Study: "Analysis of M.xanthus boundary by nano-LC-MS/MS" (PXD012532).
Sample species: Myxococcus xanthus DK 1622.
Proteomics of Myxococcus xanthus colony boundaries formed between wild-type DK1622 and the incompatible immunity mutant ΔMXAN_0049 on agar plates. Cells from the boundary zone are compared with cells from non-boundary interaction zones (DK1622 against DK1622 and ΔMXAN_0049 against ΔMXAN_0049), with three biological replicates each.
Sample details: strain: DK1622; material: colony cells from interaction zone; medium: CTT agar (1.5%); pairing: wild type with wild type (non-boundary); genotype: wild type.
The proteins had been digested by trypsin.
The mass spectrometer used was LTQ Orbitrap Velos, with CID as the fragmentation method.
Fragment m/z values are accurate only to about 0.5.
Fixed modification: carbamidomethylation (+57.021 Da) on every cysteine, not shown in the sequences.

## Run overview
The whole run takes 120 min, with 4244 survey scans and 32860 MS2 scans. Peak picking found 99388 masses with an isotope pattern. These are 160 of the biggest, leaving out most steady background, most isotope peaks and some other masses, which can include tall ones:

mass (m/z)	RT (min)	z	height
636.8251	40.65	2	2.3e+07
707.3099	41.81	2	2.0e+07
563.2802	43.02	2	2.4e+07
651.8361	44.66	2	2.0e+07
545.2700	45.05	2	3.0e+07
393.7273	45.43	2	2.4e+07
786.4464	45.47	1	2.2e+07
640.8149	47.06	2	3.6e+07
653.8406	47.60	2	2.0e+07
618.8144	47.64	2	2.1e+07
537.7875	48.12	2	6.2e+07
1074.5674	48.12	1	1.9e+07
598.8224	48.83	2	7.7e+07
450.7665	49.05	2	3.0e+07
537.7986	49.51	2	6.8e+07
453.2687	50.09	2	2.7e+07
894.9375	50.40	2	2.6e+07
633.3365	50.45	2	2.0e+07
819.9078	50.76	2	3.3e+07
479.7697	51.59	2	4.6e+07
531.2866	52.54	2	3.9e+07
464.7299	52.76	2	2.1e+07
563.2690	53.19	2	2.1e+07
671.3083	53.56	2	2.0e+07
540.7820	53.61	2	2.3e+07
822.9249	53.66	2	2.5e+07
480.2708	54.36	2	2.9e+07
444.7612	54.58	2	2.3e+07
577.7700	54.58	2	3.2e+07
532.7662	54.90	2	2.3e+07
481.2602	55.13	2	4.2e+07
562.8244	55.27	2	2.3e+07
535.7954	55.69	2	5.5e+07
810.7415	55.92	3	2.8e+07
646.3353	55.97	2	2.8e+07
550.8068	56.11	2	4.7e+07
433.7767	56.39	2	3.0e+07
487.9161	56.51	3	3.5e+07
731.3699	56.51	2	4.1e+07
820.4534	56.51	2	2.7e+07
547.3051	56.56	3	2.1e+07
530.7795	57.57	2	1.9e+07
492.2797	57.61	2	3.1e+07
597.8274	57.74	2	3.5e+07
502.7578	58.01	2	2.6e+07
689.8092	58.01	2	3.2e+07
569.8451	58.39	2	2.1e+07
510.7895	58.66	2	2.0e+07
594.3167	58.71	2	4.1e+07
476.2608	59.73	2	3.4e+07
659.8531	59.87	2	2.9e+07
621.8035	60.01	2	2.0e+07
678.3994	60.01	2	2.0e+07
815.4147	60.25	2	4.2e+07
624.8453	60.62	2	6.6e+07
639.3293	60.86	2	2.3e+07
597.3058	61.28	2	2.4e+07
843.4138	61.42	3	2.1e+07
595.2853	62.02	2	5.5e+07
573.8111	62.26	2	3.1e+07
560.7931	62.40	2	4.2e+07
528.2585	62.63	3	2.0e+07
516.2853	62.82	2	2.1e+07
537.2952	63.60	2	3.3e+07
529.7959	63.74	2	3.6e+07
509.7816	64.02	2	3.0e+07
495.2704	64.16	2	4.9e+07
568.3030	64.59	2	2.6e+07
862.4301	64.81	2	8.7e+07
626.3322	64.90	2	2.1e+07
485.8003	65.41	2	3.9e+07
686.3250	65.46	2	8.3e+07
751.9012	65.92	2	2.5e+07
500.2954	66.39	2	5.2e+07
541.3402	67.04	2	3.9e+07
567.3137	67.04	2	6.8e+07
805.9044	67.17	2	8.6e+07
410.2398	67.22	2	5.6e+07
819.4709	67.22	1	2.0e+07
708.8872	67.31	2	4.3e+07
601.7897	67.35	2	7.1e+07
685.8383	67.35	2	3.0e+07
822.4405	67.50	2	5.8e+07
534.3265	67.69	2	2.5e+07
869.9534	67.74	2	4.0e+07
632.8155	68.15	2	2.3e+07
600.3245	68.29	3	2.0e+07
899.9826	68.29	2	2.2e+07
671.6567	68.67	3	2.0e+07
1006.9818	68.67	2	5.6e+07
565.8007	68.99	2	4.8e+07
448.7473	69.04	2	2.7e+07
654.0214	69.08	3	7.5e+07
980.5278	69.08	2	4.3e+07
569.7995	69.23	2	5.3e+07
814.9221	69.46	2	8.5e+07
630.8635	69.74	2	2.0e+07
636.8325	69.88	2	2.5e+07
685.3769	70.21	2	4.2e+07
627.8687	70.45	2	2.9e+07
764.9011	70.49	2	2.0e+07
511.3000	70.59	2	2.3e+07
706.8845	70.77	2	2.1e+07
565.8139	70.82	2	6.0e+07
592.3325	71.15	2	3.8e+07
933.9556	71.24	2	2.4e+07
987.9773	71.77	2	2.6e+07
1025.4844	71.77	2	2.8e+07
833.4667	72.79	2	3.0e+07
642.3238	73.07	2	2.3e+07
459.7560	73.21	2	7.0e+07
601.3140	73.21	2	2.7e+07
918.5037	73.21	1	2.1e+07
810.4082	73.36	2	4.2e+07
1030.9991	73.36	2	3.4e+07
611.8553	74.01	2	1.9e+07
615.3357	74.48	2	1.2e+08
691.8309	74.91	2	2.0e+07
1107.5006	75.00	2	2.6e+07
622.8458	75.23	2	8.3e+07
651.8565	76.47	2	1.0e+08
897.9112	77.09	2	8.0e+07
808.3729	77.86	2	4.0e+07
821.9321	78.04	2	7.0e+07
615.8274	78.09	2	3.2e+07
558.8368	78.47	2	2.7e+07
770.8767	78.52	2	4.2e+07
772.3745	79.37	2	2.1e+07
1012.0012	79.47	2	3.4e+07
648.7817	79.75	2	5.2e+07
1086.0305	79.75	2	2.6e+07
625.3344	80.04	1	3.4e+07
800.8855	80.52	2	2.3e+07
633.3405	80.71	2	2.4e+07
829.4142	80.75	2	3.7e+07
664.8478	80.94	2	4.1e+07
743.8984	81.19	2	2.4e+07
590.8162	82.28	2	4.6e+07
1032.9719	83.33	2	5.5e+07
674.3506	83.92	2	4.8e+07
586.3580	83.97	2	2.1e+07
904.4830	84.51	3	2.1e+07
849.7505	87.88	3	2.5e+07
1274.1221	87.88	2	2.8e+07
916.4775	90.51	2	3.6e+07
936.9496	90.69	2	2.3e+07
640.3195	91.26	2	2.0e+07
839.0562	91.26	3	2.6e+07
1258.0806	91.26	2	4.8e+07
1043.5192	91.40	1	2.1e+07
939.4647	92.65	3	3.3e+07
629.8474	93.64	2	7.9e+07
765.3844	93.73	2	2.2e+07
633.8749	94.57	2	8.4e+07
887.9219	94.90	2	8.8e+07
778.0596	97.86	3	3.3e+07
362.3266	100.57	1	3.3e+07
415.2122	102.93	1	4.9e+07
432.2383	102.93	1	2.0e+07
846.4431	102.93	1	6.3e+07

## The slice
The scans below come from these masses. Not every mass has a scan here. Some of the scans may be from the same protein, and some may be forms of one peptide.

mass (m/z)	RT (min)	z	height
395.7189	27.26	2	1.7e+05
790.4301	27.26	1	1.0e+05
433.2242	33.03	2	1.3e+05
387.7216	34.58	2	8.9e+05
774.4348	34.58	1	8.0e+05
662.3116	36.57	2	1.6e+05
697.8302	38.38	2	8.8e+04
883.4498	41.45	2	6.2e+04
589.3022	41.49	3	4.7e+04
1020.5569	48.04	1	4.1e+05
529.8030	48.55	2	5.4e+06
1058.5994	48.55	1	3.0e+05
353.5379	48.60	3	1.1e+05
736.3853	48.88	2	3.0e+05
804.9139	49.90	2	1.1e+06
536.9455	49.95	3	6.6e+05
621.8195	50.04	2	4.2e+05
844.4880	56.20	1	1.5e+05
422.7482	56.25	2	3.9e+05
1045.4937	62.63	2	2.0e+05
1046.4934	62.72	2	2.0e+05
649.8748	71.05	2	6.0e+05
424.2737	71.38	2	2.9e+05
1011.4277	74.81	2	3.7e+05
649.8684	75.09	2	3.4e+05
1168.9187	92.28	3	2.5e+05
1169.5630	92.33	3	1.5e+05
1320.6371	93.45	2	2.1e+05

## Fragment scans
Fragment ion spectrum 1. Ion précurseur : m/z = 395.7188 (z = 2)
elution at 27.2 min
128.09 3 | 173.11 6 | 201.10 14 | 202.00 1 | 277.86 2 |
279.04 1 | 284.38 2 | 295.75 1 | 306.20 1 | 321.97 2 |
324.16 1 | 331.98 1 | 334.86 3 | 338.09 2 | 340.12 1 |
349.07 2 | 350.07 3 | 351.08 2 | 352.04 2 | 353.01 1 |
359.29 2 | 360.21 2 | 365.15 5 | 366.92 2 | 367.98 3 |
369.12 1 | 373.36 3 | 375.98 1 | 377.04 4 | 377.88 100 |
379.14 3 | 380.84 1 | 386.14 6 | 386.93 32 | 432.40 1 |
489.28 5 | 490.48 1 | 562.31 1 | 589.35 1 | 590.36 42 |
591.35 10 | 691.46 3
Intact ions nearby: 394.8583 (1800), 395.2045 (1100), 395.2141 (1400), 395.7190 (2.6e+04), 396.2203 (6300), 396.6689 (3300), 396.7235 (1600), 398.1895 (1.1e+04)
Assigned peaks:
  489.28 y5
  590.36 y6
  691.46 y7
  201.10 b2
  284.38 b3-18
  173.11 a2
  386.93 precursor-18^2+
  591.35 y6 isotope
Best hit: VTTGPSTK
Est. probability: 0.85
Could also be: none

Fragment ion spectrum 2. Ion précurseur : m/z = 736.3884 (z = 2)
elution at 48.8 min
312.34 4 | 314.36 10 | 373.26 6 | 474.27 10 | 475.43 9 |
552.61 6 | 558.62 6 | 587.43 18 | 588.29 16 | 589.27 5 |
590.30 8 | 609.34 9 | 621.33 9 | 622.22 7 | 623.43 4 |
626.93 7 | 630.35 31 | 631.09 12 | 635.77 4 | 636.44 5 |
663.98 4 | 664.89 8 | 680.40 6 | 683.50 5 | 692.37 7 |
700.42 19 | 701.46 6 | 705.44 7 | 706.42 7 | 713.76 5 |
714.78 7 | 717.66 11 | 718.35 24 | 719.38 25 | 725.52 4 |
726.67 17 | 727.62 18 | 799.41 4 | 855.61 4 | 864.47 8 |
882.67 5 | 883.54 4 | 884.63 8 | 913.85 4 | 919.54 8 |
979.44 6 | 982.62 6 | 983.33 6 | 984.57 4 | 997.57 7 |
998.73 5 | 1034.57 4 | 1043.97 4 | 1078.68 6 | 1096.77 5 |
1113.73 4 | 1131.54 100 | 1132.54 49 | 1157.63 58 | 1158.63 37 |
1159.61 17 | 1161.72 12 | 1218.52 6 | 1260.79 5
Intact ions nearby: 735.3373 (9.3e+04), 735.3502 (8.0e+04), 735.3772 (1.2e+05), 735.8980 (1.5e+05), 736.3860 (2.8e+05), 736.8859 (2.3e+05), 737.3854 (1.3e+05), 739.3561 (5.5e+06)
Assigned peaks:
  590.30 y5
  705.44 y6
  919.54 y8
  1034.57 y9
  1131.54 y10
  630.35 y11^2+
  882.67 b8
  997.57 b9
  621.33 y11-18^2+
  864.47 b8-18
  979.44 b9-18
  727.62 precursor-18^2+
  883.54 b8 isotope
  998.73 b9 isotope
  1132.54 y10 isotope
Best hit: LVKPDLTDDNVDK
Est. probability: 0.99
Could also be: none

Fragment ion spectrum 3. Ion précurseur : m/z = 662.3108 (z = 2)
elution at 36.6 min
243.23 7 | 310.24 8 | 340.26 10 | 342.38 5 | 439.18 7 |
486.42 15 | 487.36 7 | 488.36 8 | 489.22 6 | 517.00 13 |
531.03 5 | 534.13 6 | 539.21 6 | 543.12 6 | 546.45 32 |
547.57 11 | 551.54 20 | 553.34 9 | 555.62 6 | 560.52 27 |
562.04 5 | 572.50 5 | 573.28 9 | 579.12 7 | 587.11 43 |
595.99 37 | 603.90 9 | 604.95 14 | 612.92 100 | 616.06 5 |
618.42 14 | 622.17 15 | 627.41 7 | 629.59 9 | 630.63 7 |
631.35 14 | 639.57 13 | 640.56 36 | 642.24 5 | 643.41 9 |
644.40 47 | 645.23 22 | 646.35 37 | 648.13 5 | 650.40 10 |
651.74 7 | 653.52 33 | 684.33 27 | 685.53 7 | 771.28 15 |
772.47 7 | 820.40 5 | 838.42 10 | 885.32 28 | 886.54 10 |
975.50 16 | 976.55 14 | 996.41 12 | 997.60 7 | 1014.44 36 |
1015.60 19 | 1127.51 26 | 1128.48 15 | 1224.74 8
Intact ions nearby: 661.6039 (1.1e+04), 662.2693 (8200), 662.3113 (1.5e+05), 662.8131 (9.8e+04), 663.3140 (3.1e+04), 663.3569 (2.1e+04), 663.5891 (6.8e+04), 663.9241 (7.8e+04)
Assigned peaks:
  486.42 y5
  587.11 y6
  684.33 y7
  771.28 y8
  885.32 y9
  1014.44 y10
  1127.51 y11
  1224.74 y12
  612.92 y12^2+
  310.24 b3
  439.18 b4
  553.34 b5
  640.56 b6
  838.42 b8
  975.50 b9
  488.36 b9^2+
  517.00 b10^2+
  560.52 b11^2+
  595.99 b12^2+
  996.41 y10-18
  603.90 y12-18^2+
  820.40 b8-18
  653.52 precursor-18^2+
  772.47 y8 isotope
  997.60 y10-18 isotope
  1128.48 y11 isotope
Best hit: VPIENSPTHGSAD
Est. probability: 0.99
Could also be: none

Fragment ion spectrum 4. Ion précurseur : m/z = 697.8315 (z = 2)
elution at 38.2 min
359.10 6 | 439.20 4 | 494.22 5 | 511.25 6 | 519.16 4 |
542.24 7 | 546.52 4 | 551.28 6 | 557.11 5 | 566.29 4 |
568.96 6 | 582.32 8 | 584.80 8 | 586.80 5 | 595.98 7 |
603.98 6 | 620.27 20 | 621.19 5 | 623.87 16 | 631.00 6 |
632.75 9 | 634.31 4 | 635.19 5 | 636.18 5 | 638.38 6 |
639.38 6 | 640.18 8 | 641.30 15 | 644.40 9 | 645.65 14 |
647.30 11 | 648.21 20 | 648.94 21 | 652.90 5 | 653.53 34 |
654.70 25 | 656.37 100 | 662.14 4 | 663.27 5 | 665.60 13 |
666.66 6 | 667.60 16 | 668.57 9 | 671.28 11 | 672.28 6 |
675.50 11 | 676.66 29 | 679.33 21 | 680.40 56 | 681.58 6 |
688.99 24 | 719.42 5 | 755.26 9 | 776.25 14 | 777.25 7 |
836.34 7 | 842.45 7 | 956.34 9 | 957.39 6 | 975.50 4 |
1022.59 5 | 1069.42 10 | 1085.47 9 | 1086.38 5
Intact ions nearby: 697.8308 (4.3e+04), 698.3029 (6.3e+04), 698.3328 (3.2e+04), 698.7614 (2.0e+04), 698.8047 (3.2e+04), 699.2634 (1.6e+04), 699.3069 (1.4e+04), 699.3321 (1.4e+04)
Against scan 3, this peptide measures about 71.04 Da heavier. Recurring here: that scan's b4 and b9. Shifted by that mass: scan 3's y5 to 557.11 (y6 here), y7 to 755.26 (y8 here), y8 to 842.45 (y9 here), y9 to 956.34 (y10 here), y10 to 1085.47 (y11 here).
Assigned peaks:
  557.11 y6
  755.26 y8
  842.45 y9
  956.34 y10
  1085.47 y11
  648.21 y13^2+
  439.20 b4
  975.50 b9
  653.53 b13^2+
  719.42 b7-18
  640.18 b6 or y7-18
  688.99 precursor-18^2+
  1086.38 y11 isotope
Best hit: VPIENSPTHGSADA
Est. probability: 0.99
Could also be: none

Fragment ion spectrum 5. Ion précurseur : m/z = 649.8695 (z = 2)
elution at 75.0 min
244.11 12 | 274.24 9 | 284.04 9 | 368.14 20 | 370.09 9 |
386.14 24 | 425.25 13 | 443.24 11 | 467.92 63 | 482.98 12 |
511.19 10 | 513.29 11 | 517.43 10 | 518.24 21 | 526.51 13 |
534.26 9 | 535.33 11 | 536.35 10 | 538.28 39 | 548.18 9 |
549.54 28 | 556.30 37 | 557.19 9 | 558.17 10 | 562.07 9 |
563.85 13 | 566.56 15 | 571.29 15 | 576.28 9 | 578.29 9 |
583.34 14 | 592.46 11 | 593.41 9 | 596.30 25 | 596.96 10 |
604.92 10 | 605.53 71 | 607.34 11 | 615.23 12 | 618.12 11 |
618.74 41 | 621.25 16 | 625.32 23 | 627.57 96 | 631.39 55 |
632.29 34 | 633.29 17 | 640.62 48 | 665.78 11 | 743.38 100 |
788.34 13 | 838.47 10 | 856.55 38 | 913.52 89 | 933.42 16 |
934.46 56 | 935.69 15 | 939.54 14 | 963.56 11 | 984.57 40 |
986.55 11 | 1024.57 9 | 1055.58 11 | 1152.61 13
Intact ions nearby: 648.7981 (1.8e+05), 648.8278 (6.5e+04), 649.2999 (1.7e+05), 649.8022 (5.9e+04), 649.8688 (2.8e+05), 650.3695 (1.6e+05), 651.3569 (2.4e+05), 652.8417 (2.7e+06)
Assigned peaks:
  743.38 y7
  856.55 y8
  913.52 y9
  984.57 y10
  1055.58 y11
  563.85 y12^2+
  244.11 b3
  386.14 b5
  443.24 b6
  556.30 b7
  1152.61 b13
  838.47 y8-18
  368.14 b5-18
  425.25 b6-18
  538.28 b7-18
  625.32 b8-18
  640.62 precursor-18^2+
  557.19 b7 isotope
Best hit: TAAAAGLSPADLLK
Est. probability: 0.99
Could also be: none

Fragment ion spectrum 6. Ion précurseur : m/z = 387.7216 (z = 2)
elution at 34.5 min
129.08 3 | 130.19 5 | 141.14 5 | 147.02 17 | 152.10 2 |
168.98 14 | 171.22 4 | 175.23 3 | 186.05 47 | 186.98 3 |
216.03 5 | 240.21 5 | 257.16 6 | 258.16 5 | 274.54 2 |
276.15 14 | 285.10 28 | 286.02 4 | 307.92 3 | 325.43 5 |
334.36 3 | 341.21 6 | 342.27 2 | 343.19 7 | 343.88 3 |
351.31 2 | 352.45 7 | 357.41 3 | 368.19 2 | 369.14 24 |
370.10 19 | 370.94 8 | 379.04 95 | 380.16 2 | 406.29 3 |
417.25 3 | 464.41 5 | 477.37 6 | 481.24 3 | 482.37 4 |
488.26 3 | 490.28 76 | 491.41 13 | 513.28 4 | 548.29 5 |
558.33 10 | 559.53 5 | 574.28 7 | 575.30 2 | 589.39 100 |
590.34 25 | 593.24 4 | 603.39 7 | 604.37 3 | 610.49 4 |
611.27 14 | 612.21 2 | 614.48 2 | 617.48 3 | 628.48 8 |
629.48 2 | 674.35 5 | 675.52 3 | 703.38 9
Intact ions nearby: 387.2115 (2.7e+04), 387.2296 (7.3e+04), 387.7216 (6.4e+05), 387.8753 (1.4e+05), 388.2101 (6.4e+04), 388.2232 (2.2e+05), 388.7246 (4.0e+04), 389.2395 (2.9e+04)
Assigned peaks:
  147.02 y1
  276.15 y2
  490.28 y4
  589.39 y5
  703.38 y6
  186.05 b2
  285.10 b3
  129.08 y1-18
  168.98 b2-17
  368.19 b4-18
  369.14 b4-17
  481.24 b5-18
  611.27 b6-17
  257.16 a3
  379.04 precursor-18^2+
  491.41 y4 isotope
  590.34 y5 isotope
  612.21 b6-17 isotope
Best hit: ANVTIEK
Est. probability: 0.90
Could also be: none

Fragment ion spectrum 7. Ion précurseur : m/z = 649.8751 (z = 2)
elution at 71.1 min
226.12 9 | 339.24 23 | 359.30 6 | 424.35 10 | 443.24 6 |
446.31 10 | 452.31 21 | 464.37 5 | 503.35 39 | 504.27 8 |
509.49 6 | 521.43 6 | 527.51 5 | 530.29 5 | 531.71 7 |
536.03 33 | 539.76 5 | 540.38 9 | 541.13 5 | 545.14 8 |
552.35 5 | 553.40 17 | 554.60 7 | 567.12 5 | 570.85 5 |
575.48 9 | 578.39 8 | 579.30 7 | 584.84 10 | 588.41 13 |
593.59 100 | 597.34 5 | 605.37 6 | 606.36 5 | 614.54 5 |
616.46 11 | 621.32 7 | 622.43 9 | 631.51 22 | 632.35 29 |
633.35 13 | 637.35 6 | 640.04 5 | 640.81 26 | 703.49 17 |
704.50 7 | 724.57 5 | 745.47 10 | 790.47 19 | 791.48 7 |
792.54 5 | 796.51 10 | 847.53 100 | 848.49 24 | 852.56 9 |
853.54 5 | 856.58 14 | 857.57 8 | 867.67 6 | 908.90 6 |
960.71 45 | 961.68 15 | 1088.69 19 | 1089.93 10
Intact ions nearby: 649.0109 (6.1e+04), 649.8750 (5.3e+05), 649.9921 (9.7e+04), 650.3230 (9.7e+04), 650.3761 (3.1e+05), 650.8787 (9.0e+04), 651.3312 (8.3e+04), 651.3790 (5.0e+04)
Assigned peaks:
  359.30 y3
  446.31 y4
  503.35 y5
  616.46 y6
  703.49 y7
  790.47 y8
  847.53 y9
  960.71 y10
  1088.69 y11
  593.59 y12^2+
  339.24 b3
  452.31 b4
  509.49 b5
  796.51 b8
  853.54 b9
  536.03 y11-18^2+
  578.39 b6-18
  424.35 a4 or y9^2+
  640.81 precursor-18^2+
  504.27 y5 isotope
  704.50 y7 isotope
  791.48 y8 isotope
  848.49 y9 isotope
  961.68 y10 isotope
Best hit: LPQLGSSLGSAIR
Est. probability: 0.99
Could also be: none

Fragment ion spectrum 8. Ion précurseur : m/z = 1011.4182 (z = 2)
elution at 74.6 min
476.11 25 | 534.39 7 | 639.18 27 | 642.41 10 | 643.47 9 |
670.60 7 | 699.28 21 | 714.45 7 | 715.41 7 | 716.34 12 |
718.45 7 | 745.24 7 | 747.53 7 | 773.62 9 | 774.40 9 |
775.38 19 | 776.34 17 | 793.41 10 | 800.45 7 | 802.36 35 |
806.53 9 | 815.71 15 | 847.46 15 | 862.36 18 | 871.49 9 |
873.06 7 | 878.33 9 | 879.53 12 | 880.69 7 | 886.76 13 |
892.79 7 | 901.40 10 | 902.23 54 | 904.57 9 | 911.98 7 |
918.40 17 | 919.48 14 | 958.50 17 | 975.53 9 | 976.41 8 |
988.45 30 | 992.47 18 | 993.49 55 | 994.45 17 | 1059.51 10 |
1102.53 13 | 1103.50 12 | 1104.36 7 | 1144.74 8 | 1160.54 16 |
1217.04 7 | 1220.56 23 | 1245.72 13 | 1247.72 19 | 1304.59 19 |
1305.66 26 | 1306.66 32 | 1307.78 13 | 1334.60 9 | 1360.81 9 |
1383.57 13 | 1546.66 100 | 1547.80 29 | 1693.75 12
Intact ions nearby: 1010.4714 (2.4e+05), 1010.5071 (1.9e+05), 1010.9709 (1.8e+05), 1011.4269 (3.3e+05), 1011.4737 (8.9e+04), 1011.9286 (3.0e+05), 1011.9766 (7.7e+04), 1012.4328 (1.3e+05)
Assigned peaks:
  639.18 y5
  802.36 y6
  988.45 y7
  1059.51 y8
  1160.54 y9
  1334.60 y11
  1546.66 y13
  1693.75 y14
  847.46 y14^2+
  911.98 y15^2+
  775.38 b7
  862.36 b8
  1220.56 b11
  1383.57 b12
  747.53 a7
  476.11 y4 or b4
  1547.80 y13 isotope
Best hit: AQEFPDSSTAWYYGEDR
Est. probability: 0.90
Could also be: none

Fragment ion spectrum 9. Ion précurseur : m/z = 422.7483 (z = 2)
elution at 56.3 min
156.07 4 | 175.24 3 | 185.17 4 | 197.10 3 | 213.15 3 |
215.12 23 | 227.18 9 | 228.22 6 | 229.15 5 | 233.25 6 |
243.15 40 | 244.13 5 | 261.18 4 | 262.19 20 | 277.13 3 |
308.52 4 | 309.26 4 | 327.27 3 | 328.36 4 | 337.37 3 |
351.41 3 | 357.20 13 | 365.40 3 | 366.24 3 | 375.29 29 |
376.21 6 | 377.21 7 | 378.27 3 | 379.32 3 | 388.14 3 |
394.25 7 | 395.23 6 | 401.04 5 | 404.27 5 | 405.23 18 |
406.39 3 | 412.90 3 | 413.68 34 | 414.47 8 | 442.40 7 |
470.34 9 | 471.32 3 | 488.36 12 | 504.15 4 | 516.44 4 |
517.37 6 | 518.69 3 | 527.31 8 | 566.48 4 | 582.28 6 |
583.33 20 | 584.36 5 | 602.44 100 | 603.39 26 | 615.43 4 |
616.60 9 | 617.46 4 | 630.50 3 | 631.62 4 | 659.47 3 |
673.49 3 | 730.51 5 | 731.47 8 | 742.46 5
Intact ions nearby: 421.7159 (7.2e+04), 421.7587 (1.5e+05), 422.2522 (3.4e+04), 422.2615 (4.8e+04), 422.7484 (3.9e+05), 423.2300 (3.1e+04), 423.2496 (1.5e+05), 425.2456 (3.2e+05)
Assigned peaks:
  175.24 y1
  262.19 y2
  375.29 y3
  488.36 y4
  602.44 y5
  731.47 y6
  243.15 b2
  357.20 b3
  470.34 b4
  583.33 b5
  215.12 a2
  413.68 precursor-18^2+
  376.21 y3 isotope
  603.39 y5 isotope
Best hit: LENLLSR
Est. probability: 0.99
Could also be: none

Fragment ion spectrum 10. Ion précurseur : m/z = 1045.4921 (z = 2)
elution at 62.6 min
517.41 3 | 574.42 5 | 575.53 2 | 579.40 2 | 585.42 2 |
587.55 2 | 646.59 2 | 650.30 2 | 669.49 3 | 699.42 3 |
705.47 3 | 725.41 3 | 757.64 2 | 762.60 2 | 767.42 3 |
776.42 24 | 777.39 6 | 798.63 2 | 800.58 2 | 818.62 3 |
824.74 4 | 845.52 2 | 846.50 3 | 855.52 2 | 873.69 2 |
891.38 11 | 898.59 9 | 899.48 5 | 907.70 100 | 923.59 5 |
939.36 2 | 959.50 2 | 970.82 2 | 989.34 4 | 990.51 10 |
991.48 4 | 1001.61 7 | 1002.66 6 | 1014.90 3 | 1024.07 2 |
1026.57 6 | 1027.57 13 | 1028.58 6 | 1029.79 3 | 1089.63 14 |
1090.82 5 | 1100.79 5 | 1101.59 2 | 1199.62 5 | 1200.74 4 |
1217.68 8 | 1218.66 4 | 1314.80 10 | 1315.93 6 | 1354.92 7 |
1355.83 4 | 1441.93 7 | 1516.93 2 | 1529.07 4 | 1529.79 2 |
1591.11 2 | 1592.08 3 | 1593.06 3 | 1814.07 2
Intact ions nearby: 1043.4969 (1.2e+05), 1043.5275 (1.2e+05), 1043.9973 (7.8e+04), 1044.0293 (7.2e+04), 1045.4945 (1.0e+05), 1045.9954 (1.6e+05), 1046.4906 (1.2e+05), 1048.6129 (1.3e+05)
Assigned peaks:
  517.41 y5
  574.42 y6
  705.47 y7
  776.42 y8
  891.38 y9
  990.51 y10
  1089.63 y11
  1217.68 y12
  1354.92 y13
  1441.93 y14
  907.70 y18^2+
  1001.61 b9
  1100.79 b10
  1314.80 b12
  1516.93 b14
  898.59 y18-18^2+
  855.52 b8-18
  845.52 a8
  575.53 y6 isotope
  777.39 y8 isotope
  991.48 y10 isotope
  1090.82 y11 isotope
  1101.59 b10 isotope
  1218.66 y12 isotope
  1315.93 b12 isotope
  1355.83 y13 isotope
Best hit: LYPGMSSHQVVDAMGSGPTR
Est. probability: 0.99
Could also be: none

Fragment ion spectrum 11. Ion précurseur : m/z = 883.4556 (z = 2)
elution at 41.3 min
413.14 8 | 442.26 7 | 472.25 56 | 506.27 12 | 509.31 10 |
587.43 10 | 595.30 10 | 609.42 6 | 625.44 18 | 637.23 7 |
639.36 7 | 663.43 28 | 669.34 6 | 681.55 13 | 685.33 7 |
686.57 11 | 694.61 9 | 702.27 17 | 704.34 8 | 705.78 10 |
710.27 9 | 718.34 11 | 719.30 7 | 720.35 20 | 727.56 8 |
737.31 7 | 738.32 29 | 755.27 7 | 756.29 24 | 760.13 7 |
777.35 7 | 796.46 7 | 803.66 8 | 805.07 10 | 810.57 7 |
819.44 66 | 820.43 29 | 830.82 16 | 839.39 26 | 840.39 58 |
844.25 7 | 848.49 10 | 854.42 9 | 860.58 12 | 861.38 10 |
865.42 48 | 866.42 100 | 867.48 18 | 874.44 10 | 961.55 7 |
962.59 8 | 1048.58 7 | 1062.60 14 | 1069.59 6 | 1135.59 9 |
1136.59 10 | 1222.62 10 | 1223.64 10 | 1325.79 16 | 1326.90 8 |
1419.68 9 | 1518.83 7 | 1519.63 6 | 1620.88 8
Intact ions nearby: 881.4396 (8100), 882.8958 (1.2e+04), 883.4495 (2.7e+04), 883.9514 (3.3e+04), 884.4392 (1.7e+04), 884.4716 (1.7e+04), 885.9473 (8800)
Assigned peaks:
  704.34 y6
  803.66 y7
  860.58 y8
  961.55 y9
  1048.58 y10
  1135.59 y11
  1222.62 y12
  819.44 y17^2+
  718.34 b8
  1062.60 b12
  1419.68 b15
  1518.83 b16
  760.13 b16^2+
  472.25 y9-18^2+
  1620.88 y17-17
  413.14 b5-18
  777.35 a9
  874.44 precursor-18^2+
  1519.63 b16 isotope
Best hit: KGSGTLSSSTGVQNDVTK
Est. probability: 0.99
Could also be: none

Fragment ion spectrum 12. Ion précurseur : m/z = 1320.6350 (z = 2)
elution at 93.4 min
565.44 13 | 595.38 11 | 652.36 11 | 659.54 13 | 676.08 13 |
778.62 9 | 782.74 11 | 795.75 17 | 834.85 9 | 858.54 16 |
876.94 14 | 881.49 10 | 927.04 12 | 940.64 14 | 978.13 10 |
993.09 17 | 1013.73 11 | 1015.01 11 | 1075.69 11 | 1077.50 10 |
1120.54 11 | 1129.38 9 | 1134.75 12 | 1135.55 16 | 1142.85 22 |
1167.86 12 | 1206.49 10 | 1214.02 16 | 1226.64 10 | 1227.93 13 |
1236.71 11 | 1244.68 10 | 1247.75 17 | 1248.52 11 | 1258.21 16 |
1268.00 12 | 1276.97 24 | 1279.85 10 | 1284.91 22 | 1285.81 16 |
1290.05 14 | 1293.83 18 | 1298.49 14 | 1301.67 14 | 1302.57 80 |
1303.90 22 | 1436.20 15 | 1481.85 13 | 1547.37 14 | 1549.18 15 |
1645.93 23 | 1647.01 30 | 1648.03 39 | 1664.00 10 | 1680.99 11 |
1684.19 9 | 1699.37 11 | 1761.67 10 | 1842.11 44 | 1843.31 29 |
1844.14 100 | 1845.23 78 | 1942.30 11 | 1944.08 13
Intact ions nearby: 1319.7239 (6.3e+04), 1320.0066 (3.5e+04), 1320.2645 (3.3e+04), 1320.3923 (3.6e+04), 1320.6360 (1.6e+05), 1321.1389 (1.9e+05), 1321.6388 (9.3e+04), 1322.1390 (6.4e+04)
Assigned peaks: none made
Best hit: none found

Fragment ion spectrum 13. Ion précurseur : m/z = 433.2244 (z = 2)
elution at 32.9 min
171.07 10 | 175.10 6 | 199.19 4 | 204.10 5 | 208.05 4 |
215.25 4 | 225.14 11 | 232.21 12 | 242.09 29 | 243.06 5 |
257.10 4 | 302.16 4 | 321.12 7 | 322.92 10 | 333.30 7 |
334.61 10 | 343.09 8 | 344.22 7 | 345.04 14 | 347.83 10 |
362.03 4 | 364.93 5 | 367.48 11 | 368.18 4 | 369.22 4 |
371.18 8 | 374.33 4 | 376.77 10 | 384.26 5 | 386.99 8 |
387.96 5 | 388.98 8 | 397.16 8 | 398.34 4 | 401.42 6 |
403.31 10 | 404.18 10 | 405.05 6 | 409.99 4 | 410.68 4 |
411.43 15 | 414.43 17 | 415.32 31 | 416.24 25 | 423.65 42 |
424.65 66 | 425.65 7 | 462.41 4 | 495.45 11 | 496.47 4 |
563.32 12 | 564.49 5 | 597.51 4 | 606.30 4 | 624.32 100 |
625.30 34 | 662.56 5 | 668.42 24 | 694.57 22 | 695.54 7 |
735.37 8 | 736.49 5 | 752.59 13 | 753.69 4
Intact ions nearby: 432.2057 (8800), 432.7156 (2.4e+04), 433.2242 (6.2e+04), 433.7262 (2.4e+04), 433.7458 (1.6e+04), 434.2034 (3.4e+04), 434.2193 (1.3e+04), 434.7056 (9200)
Assigned peaks:
  367.48 y3
  495.45 y4
  624.32 y5
  752.59 y6
  376.77 y6^2+
  242.09 b2
  371.18 b3
  662.56 b5
  225.14 b2-17
  424.65 precursor-18^2+
  496.47 y4 isotope
  625.30 y5 isotope
  753.69 y6 isotope
Best hit: IQEQYGK
Est. probability: 0.35
Could also be: LQEQYGK, probability 0.35
The I/L forms fit the peaks equally well.

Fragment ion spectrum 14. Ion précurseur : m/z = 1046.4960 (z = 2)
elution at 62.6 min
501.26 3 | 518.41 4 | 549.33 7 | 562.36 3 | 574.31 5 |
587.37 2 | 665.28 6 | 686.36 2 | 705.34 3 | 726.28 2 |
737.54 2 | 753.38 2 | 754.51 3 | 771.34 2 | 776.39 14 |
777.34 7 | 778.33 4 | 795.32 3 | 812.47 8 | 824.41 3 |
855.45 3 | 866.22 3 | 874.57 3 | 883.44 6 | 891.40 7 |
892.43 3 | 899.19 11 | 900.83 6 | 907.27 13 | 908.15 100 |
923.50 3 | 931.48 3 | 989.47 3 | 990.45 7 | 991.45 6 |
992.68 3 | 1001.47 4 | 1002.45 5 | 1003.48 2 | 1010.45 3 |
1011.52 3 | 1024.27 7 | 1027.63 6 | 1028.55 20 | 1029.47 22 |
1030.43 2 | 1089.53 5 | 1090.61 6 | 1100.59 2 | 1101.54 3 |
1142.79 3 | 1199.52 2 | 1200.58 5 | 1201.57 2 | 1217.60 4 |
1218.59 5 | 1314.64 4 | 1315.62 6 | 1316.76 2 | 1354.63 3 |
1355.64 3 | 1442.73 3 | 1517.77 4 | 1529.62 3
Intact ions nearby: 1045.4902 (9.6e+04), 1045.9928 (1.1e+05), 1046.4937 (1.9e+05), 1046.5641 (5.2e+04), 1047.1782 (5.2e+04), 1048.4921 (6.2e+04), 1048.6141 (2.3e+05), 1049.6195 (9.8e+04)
Assigned peaks:
  574.31 y6
  705.34 y7
  776.39 y8
  891.40 y9
  990.45 y10
  1089.53 y11
  1218.59 y12
  1355.64 y13
  1442.73 y14
  1529.62 y15
  908.15 y18^2+
  989.47 y19^2+
  562.36 b5
  1002.45 b9
  1101.54 b10
  1315.62 b12
  1517.77 b14
  899.19 y18-18^2+
  855.45 b8-18
  777.34 y8 isotope
  892.43 y9 isotope
  1003.48 b9 isotope
  1316.76 b12 isotope
Best hit: LYPGMSSHQ[Deamidated]VVDAMGSGPTR picked at isotope +1
Est. probability: 0.90
Could also be: none

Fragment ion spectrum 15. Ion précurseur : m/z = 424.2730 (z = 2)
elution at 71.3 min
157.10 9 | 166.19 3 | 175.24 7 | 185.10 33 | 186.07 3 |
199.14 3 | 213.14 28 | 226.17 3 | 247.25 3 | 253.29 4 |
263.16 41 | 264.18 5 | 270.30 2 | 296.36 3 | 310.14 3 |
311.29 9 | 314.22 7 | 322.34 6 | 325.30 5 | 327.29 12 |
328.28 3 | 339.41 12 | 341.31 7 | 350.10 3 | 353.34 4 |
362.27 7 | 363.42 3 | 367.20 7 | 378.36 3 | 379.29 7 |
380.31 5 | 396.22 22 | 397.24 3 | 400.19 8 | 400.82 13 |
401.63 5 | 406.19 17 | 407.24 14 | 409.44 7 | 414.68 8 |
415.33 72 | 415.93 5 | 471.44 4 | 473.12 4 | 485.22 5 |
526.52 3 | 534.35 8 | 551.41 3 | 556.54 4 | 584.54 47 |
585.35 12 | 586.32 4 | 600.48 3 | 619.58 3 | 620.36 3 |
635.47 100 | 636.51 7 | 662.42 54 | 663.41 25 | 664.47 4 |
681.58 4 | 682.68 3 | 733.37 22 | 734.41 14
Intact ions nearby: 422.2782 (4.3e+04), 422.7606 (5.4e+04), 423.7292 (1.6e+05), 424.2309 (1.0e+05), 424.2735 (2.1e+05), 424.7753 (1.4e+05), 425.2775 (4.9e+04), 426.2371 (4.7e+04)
Assigned peaks:
  175.24 y1
  534.35 y4
  635.47 y5
  213.14 b2
  314.22 b3
  157.10 y1-18
  185.10 a2
  415.33 precursor-18^2+
  636.51 y5 isotope
Best hit: IVTLVFR
Est. probability: 0.95
Could also be: none

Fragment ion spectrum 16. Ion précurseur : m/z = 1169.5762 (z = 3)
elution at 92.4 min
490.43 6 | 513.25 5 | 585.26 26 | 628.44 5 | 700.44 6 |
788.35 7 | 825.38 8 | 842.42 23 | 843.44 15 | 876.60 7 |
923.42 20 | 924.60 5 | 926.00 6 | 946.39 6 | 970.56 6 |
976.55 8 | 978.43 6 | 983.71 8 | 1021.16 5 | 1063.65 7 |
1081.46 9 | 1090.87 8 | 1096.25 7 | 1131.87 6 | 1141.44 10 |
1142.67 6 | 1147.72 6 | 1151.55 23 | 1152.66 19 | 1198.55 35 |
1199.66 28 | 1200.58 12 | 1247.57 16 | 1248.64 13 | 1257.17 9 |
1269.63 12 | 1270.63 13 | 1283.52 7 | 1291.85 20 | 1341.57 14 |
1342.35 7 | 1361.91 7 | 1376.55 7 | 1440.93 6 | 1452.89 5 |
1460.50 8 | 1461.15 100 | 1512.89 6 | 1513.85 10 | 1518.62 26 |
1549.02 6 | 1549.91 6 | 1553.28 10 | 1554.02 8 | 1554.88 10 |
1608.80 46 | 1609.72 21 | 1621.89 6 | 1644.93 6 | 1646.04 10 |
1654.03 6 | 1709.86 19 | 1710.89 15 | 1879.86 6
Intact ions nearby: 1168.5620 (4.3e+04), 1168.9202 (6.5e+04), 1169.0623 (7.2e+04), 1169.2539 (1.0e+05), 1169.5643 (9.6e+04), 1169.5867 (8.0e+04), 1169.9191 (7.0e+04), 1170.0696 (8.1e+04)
Assigned peaks:
  842.42 y8
  970.56 y9
  1198.55 y11
  1269.63 y12
  1291.85 y25^2+
  1341.57 y26^2+
  1376.55 y27^2+
  1461.15 y29^2+
  1554.02 y31^2+
  585.26 b6
  923.42 b10
  1081.46 b12
  1621.89 b17
  825.38 y8-17
  1644.93 y33-18^2+
  976.55 b11-18
  1063.65 b12-18
  1247.57 y24-17^2+ or y24-18^2+
  1518.62 y30^2+ or b31^2+
  843.44 y8 isotope
  924.60 b10 isotope
  1199.66 y11 isotope
Best hit: TPSLADPAAVASCPLAVN[Deamidated]DLTGLAPMQPGAFGTHR picked at isotope +2
Est. probability: 0.45
Could also be: TPSLADPAAVASCPLAVNDLTGLAPMQPGAFGTHR picked at isotope +3, probability 0.25; TPSLADPAAVASCPLAVNDLTGLAPMQ[Deamidated]PGAFGTHR picked at isotope +2, probability 0.15
Deamidation and a 13C precursor both add about 1 Da.

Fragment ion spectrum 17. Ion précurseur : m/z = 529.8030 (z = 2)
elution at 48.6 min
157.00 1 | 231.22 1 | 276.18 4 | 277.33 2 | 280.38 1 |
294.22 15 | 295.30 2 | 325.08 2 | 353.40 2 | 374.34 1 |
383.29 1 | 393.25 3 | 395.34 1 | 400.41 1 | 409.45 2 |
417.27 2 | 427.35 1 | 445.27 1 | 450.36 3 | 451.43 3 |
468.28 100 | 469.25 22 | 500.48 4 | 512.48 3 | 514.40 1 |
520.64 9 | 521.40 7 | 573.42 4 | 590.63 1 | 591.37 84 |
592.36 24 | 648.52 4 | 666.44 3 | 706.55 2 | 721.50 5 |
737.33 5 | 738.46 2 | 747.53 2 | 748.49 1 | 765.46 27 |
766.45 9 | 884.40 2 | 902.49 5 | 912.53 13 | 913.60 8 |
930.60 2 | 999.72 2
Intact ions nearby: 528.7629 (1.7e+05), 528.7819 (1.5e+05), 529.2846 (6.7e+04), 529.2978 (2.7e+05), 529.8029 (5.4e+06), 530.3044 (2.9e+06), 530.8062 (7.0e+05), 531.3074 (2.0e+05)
Assigned peaks:
  294.22 y2
  393.25 y3
  591.37 y5
  902.49 y8
  468.28 b4
  666.44 b6
  765.46 b7
  912.53 b8
  276.18 y2-18
  573.42 y5-18
  450.36 b4-18
  520.64 precursor-18^2+
  469.25 b4 isotope
  592.36 y5 isotope
  766.45 b7 isotope
  913.60 b8 isotope
Best hit: RPVDPTVFK
Est. probability: 0.99
Could also be: none

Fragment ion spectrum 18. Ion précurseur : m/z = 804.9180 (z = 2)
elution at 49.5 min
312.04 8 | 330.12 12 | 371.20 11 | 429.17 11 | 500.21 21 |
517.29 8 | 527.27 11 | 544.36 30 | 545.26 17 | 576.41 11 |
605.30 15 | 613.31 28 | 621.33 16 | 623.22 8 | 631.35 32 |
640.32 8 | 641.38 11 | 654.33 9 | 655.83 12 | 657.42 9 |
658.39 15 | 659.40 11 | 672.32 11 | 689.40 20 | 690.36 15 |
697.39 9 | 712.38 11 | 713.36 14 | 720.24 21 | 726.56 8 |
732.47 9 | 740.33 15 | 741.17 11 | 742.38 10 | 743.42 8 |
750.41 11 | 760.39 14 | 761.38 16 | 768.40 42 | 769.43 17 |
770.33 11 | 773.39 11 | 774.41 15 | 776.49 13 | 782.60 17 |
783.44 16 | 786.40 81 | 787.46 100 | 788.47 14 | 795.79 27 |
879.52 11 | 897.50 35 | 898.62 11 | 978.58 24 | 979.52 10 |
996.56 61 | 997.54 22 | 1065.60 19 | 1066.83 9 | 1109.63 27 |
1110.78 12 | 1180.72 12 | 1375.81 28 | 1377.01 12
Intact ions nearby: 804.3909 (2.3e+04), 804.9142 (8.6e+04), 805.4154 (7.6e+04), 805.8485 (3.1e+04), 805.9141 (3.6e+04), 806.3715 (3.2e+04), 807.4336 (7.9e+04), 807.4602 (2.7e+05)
Assigned peaks:
  544.36 y5
  631.35 y6
  768.40 y7
  897.50 y8
  996.56 y9
  1109.63 y10
  1180.72 y11
  429.17 b4
  500.21 b5
  613.31 b6
  712.38 b7
  1065.60 b10
  1375.81 b13
  750.41 y7-18
  879.52 y8-18
  978.58 b9 or y9-18
  769.43 y7 isotope
  898.62 y8 isotope
  997.54 y9 isotope
  1110.78 y10 isotope
  1377.01 b13 isotope
Best hit: AVEEAIVEHSPNVSK
Est. probability: 0.99
Could also be: none

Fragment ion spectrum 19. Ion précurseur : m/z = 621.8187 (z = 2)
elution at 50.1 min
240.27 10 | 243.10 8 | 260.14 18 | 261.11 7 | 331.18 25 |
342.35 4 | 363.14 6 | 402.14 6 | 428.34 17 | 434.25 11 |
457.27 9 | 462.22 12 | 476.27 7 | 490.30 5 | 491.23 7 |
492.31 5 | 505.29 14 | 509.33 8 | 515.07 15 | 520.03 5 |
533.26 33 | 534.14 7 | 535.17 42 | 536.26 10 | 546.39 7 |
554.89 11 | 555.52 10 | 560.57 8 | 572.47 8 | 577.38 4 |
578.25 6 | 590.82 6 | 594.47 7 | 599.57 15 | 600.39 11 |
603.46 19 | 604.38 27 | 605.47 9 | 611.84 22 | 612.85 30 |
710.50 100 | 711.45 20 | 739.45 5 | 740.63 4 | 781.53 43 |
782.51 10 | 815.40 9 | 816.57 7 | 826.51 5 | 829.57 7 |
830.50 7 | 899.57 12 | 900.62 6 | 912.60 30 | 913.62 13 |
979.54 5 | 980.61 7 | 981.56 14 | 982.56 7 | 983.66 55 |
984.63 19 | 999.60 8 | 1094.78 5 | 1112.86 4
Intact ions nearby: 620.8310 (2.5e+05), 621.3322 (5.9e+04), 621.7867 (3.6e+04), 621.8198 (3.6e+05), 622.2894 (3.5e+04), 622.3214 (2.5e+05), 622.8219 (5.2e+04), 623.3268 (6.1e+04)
Assigned peaks:
  428.34 y4
  710.50 y7
  781.53 y8
  912.60 y9
  983.66 y10
  572.47 y11^2+
  260.14 b2
  331.18 b3
  462.22 b4
  533.26 b5
  815.40 b8
  243.10 b2-17
  434.25 a4
  505.29 a5
  612.85 precursor-18^2+
  534.14 b5 isotope
  711.45 y7 isotope
  782.51 y8 isotope
  913.62 y9 isotope
  984.63 y10 isotope
Best hit: VCAMAPNAPLAK
Est. probability: 0.99
Could also be: none

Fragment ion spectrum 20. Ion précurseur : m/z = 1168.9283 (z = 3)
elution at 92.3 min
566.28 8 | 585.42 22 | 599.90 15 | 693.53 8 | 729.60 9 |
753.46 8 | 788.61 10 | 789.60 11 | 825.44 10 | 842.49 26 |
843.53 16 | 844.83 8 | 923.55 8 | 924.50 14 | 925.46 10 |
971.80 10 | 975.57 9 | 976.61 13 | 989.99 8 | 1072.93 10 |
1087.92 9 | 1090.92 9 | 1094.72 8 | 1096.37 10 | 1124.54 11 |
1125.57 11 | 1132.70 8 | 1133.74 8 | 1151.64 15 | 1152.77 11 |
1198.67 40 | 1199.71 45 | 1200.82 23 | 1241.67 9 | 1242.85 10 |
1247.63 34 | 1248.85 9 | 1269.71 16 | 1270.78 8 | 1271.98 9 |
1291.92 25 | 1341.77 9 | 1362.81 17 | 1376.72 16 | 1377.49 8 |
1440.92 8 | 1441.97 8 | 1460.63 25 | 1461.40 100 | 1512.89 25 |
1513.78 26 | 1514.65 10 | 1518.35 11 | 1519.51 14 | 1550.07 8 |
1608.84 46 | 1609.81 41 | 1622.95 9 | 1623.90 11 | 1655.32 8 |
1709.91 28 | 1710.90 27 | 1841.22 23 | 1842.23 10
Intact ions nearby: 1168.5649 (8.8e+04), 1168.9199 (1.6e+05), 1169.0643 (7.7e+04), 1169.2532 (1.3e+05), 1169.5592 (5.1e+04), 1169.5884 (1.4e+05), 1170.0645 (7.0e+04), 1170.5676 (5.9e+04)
Assigned peaks:
  842.49 y8
  1198.67 y11
  599.90 y11^2+
  1269.71 y12
  1132.70 y22^2+
  1291.92 y25^2+
  1376.72 y27^2+
  1460.63 y29^2+
  585.42 b6
  753.46 b8
  923.55 b10
  1241.67 b13
  825.44 y8-17
  976.61 b11-18
  1518.35 y30^2+ or b31^2+
  843.53 y8 isotope
  1270.78 y12 isotope
Best hit: TPSLADPAAVASCPLAVN[Deamidated]DLTGLAPMQPGAFGTHR
Est. probability: 0.75
Could also be: TPSLADPAAVASCPLAVNDLTGLAPMQ[Deamidated]PGAFGTHR, probability 0.15

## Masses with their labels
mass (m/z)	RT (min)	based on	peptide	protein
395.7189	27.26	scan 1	VTTGPSTK	Thioredoxin domain-containing protein (A0A7Y4IMZ1)
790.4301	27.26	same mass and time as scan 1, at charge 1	VTTGPSTK	Thioredoxin domain-containing protein (A0A7Y4IMZ1)
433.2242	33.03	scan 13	IQEQYGK (only a guess)	Thioredoxin domain-containing protein (A0A7Y4IMZ1), if the peptide is right
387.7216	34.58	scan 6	ANVTIEK	Thioredoxin domain-containing protein (A0A7Y4IMZ1)
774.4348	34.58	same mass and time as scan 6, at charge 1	ANVTIEK	Thioredoxin domain-containing protein (A0A7Y4IMZ1)
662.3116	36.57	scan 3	VPIENSPTHGSAD	Thioredoxin domain-containing protein (A0A7Y4IMZ1)
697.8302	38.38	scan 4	VPIENSPTHGSADA	Thioredoxin domain-containing protein (A0A7Y4IMZ1)
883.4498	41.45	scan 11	KGSGTLSSSTGVQNDVTK	tatA
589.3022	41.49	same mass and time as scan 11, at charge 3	KGSGTLSSSTGVQNDVTK	tatA
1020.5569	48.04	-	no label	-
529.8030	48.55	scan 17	RPVDPTVFK	Thioredoxin domain-containing protein (A0A7Y4IMZ1)
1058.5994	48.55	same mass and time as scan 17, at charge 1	RPVDPTVFK	Thioredoxin domain-containing protein (A0A7Y4IMZ1)
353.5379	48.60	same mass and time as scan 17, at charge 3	RPVDPTVFK	Thioredoxin domain-containing protein (A0A7Y4IMZ1)
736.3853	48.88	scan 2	LVKPDLTDDNVDK	rpsF
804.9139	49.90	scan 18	AVEEAIVEHSPNVSK	MotA/TolQ/ExbB proton channel family protein (Q1D811)
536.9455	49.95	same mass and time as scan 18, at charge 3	AVEEAIVEHSPNVSK	MotA/TolQ/ExbB proton channel family protein (Q1D811)
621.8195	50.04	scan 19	VCAMAPNAPLAK	MotA/TolQ/ExbB proton channel family protein (Q1D811)
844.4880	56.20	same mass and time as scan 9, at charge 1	LENLLSR	MotA/TolQ/ExbB proton channel family protein (Q1D811)
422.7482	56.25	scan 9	LENLLSR	MotA/TolQ/ExbB proton channel family protein (Q1D811)
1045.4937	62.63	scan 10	LYPGMSSHQVVDAMGSGPTR	Lipoprotein (Q1D427)
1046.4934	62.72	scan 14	LYPGMSSHQ[Deamidated]VVDAMGSGPTR picked at isotope +1	Lipoprotein (Q1D427)
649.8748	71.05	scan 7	LPQLGSSLGSAIR	tatA
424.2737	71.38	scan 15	IVTLVFR	MotA/TolQ/ExbB proton channel family protein (Q1D811)
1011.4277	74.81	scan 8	AQEFPDSSTAWYYGEDR	Lipoprotein (Q1D427)
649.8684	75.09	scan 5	TAAAAGLSPADLLK	Transcriptional regulator (Q1D072)
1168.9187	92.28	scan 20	TPSLADPAAVASCPLAVN[Deamidated]DLTGLAPMQPGAFGTHR (uncertain)	Uncharacterized protein (Q1D7W2)
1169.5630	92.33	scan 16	TPSLADPAAVASCPLAVN[Deamidated]DLTGLAPMQPGAFGTHR picked at isotope +2 (uncertain)	Uncharacterized protein (Q1D7W2)
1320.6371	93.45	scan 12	no label	-

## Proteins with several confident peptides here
- Scans 1, 3, 4, 6 and 17: 5 peptides of Thioredoxin domain-containing protein (HNV28_28560, A0A7Y4IMZ1). These scans cover residues 22-29, 49-71 and 89-95 of its 656 residues. Scan 13 may belong here too.
- Scans 7 and 11: 2 peptides of Sec-independent protein translocase protein TatA (tatA, Q1D854). These scans cover residues 35-47 and 67-84 of its 92 residues.
- Scans 8, 10 and 14: 2 peptides of Lipoprotein (MXAN_4425, Q1D427). These scans cover residues 25-61 of its 163 residues.
- Scans 9, 15, 18 and 19: 4 peptides of MotA/TolQ/ExbB proton channel family protein (MXAN_3003, Q1D811). These scans cover residues 72-78, 105-116, 135-149 and 238-244 of its 260 residues.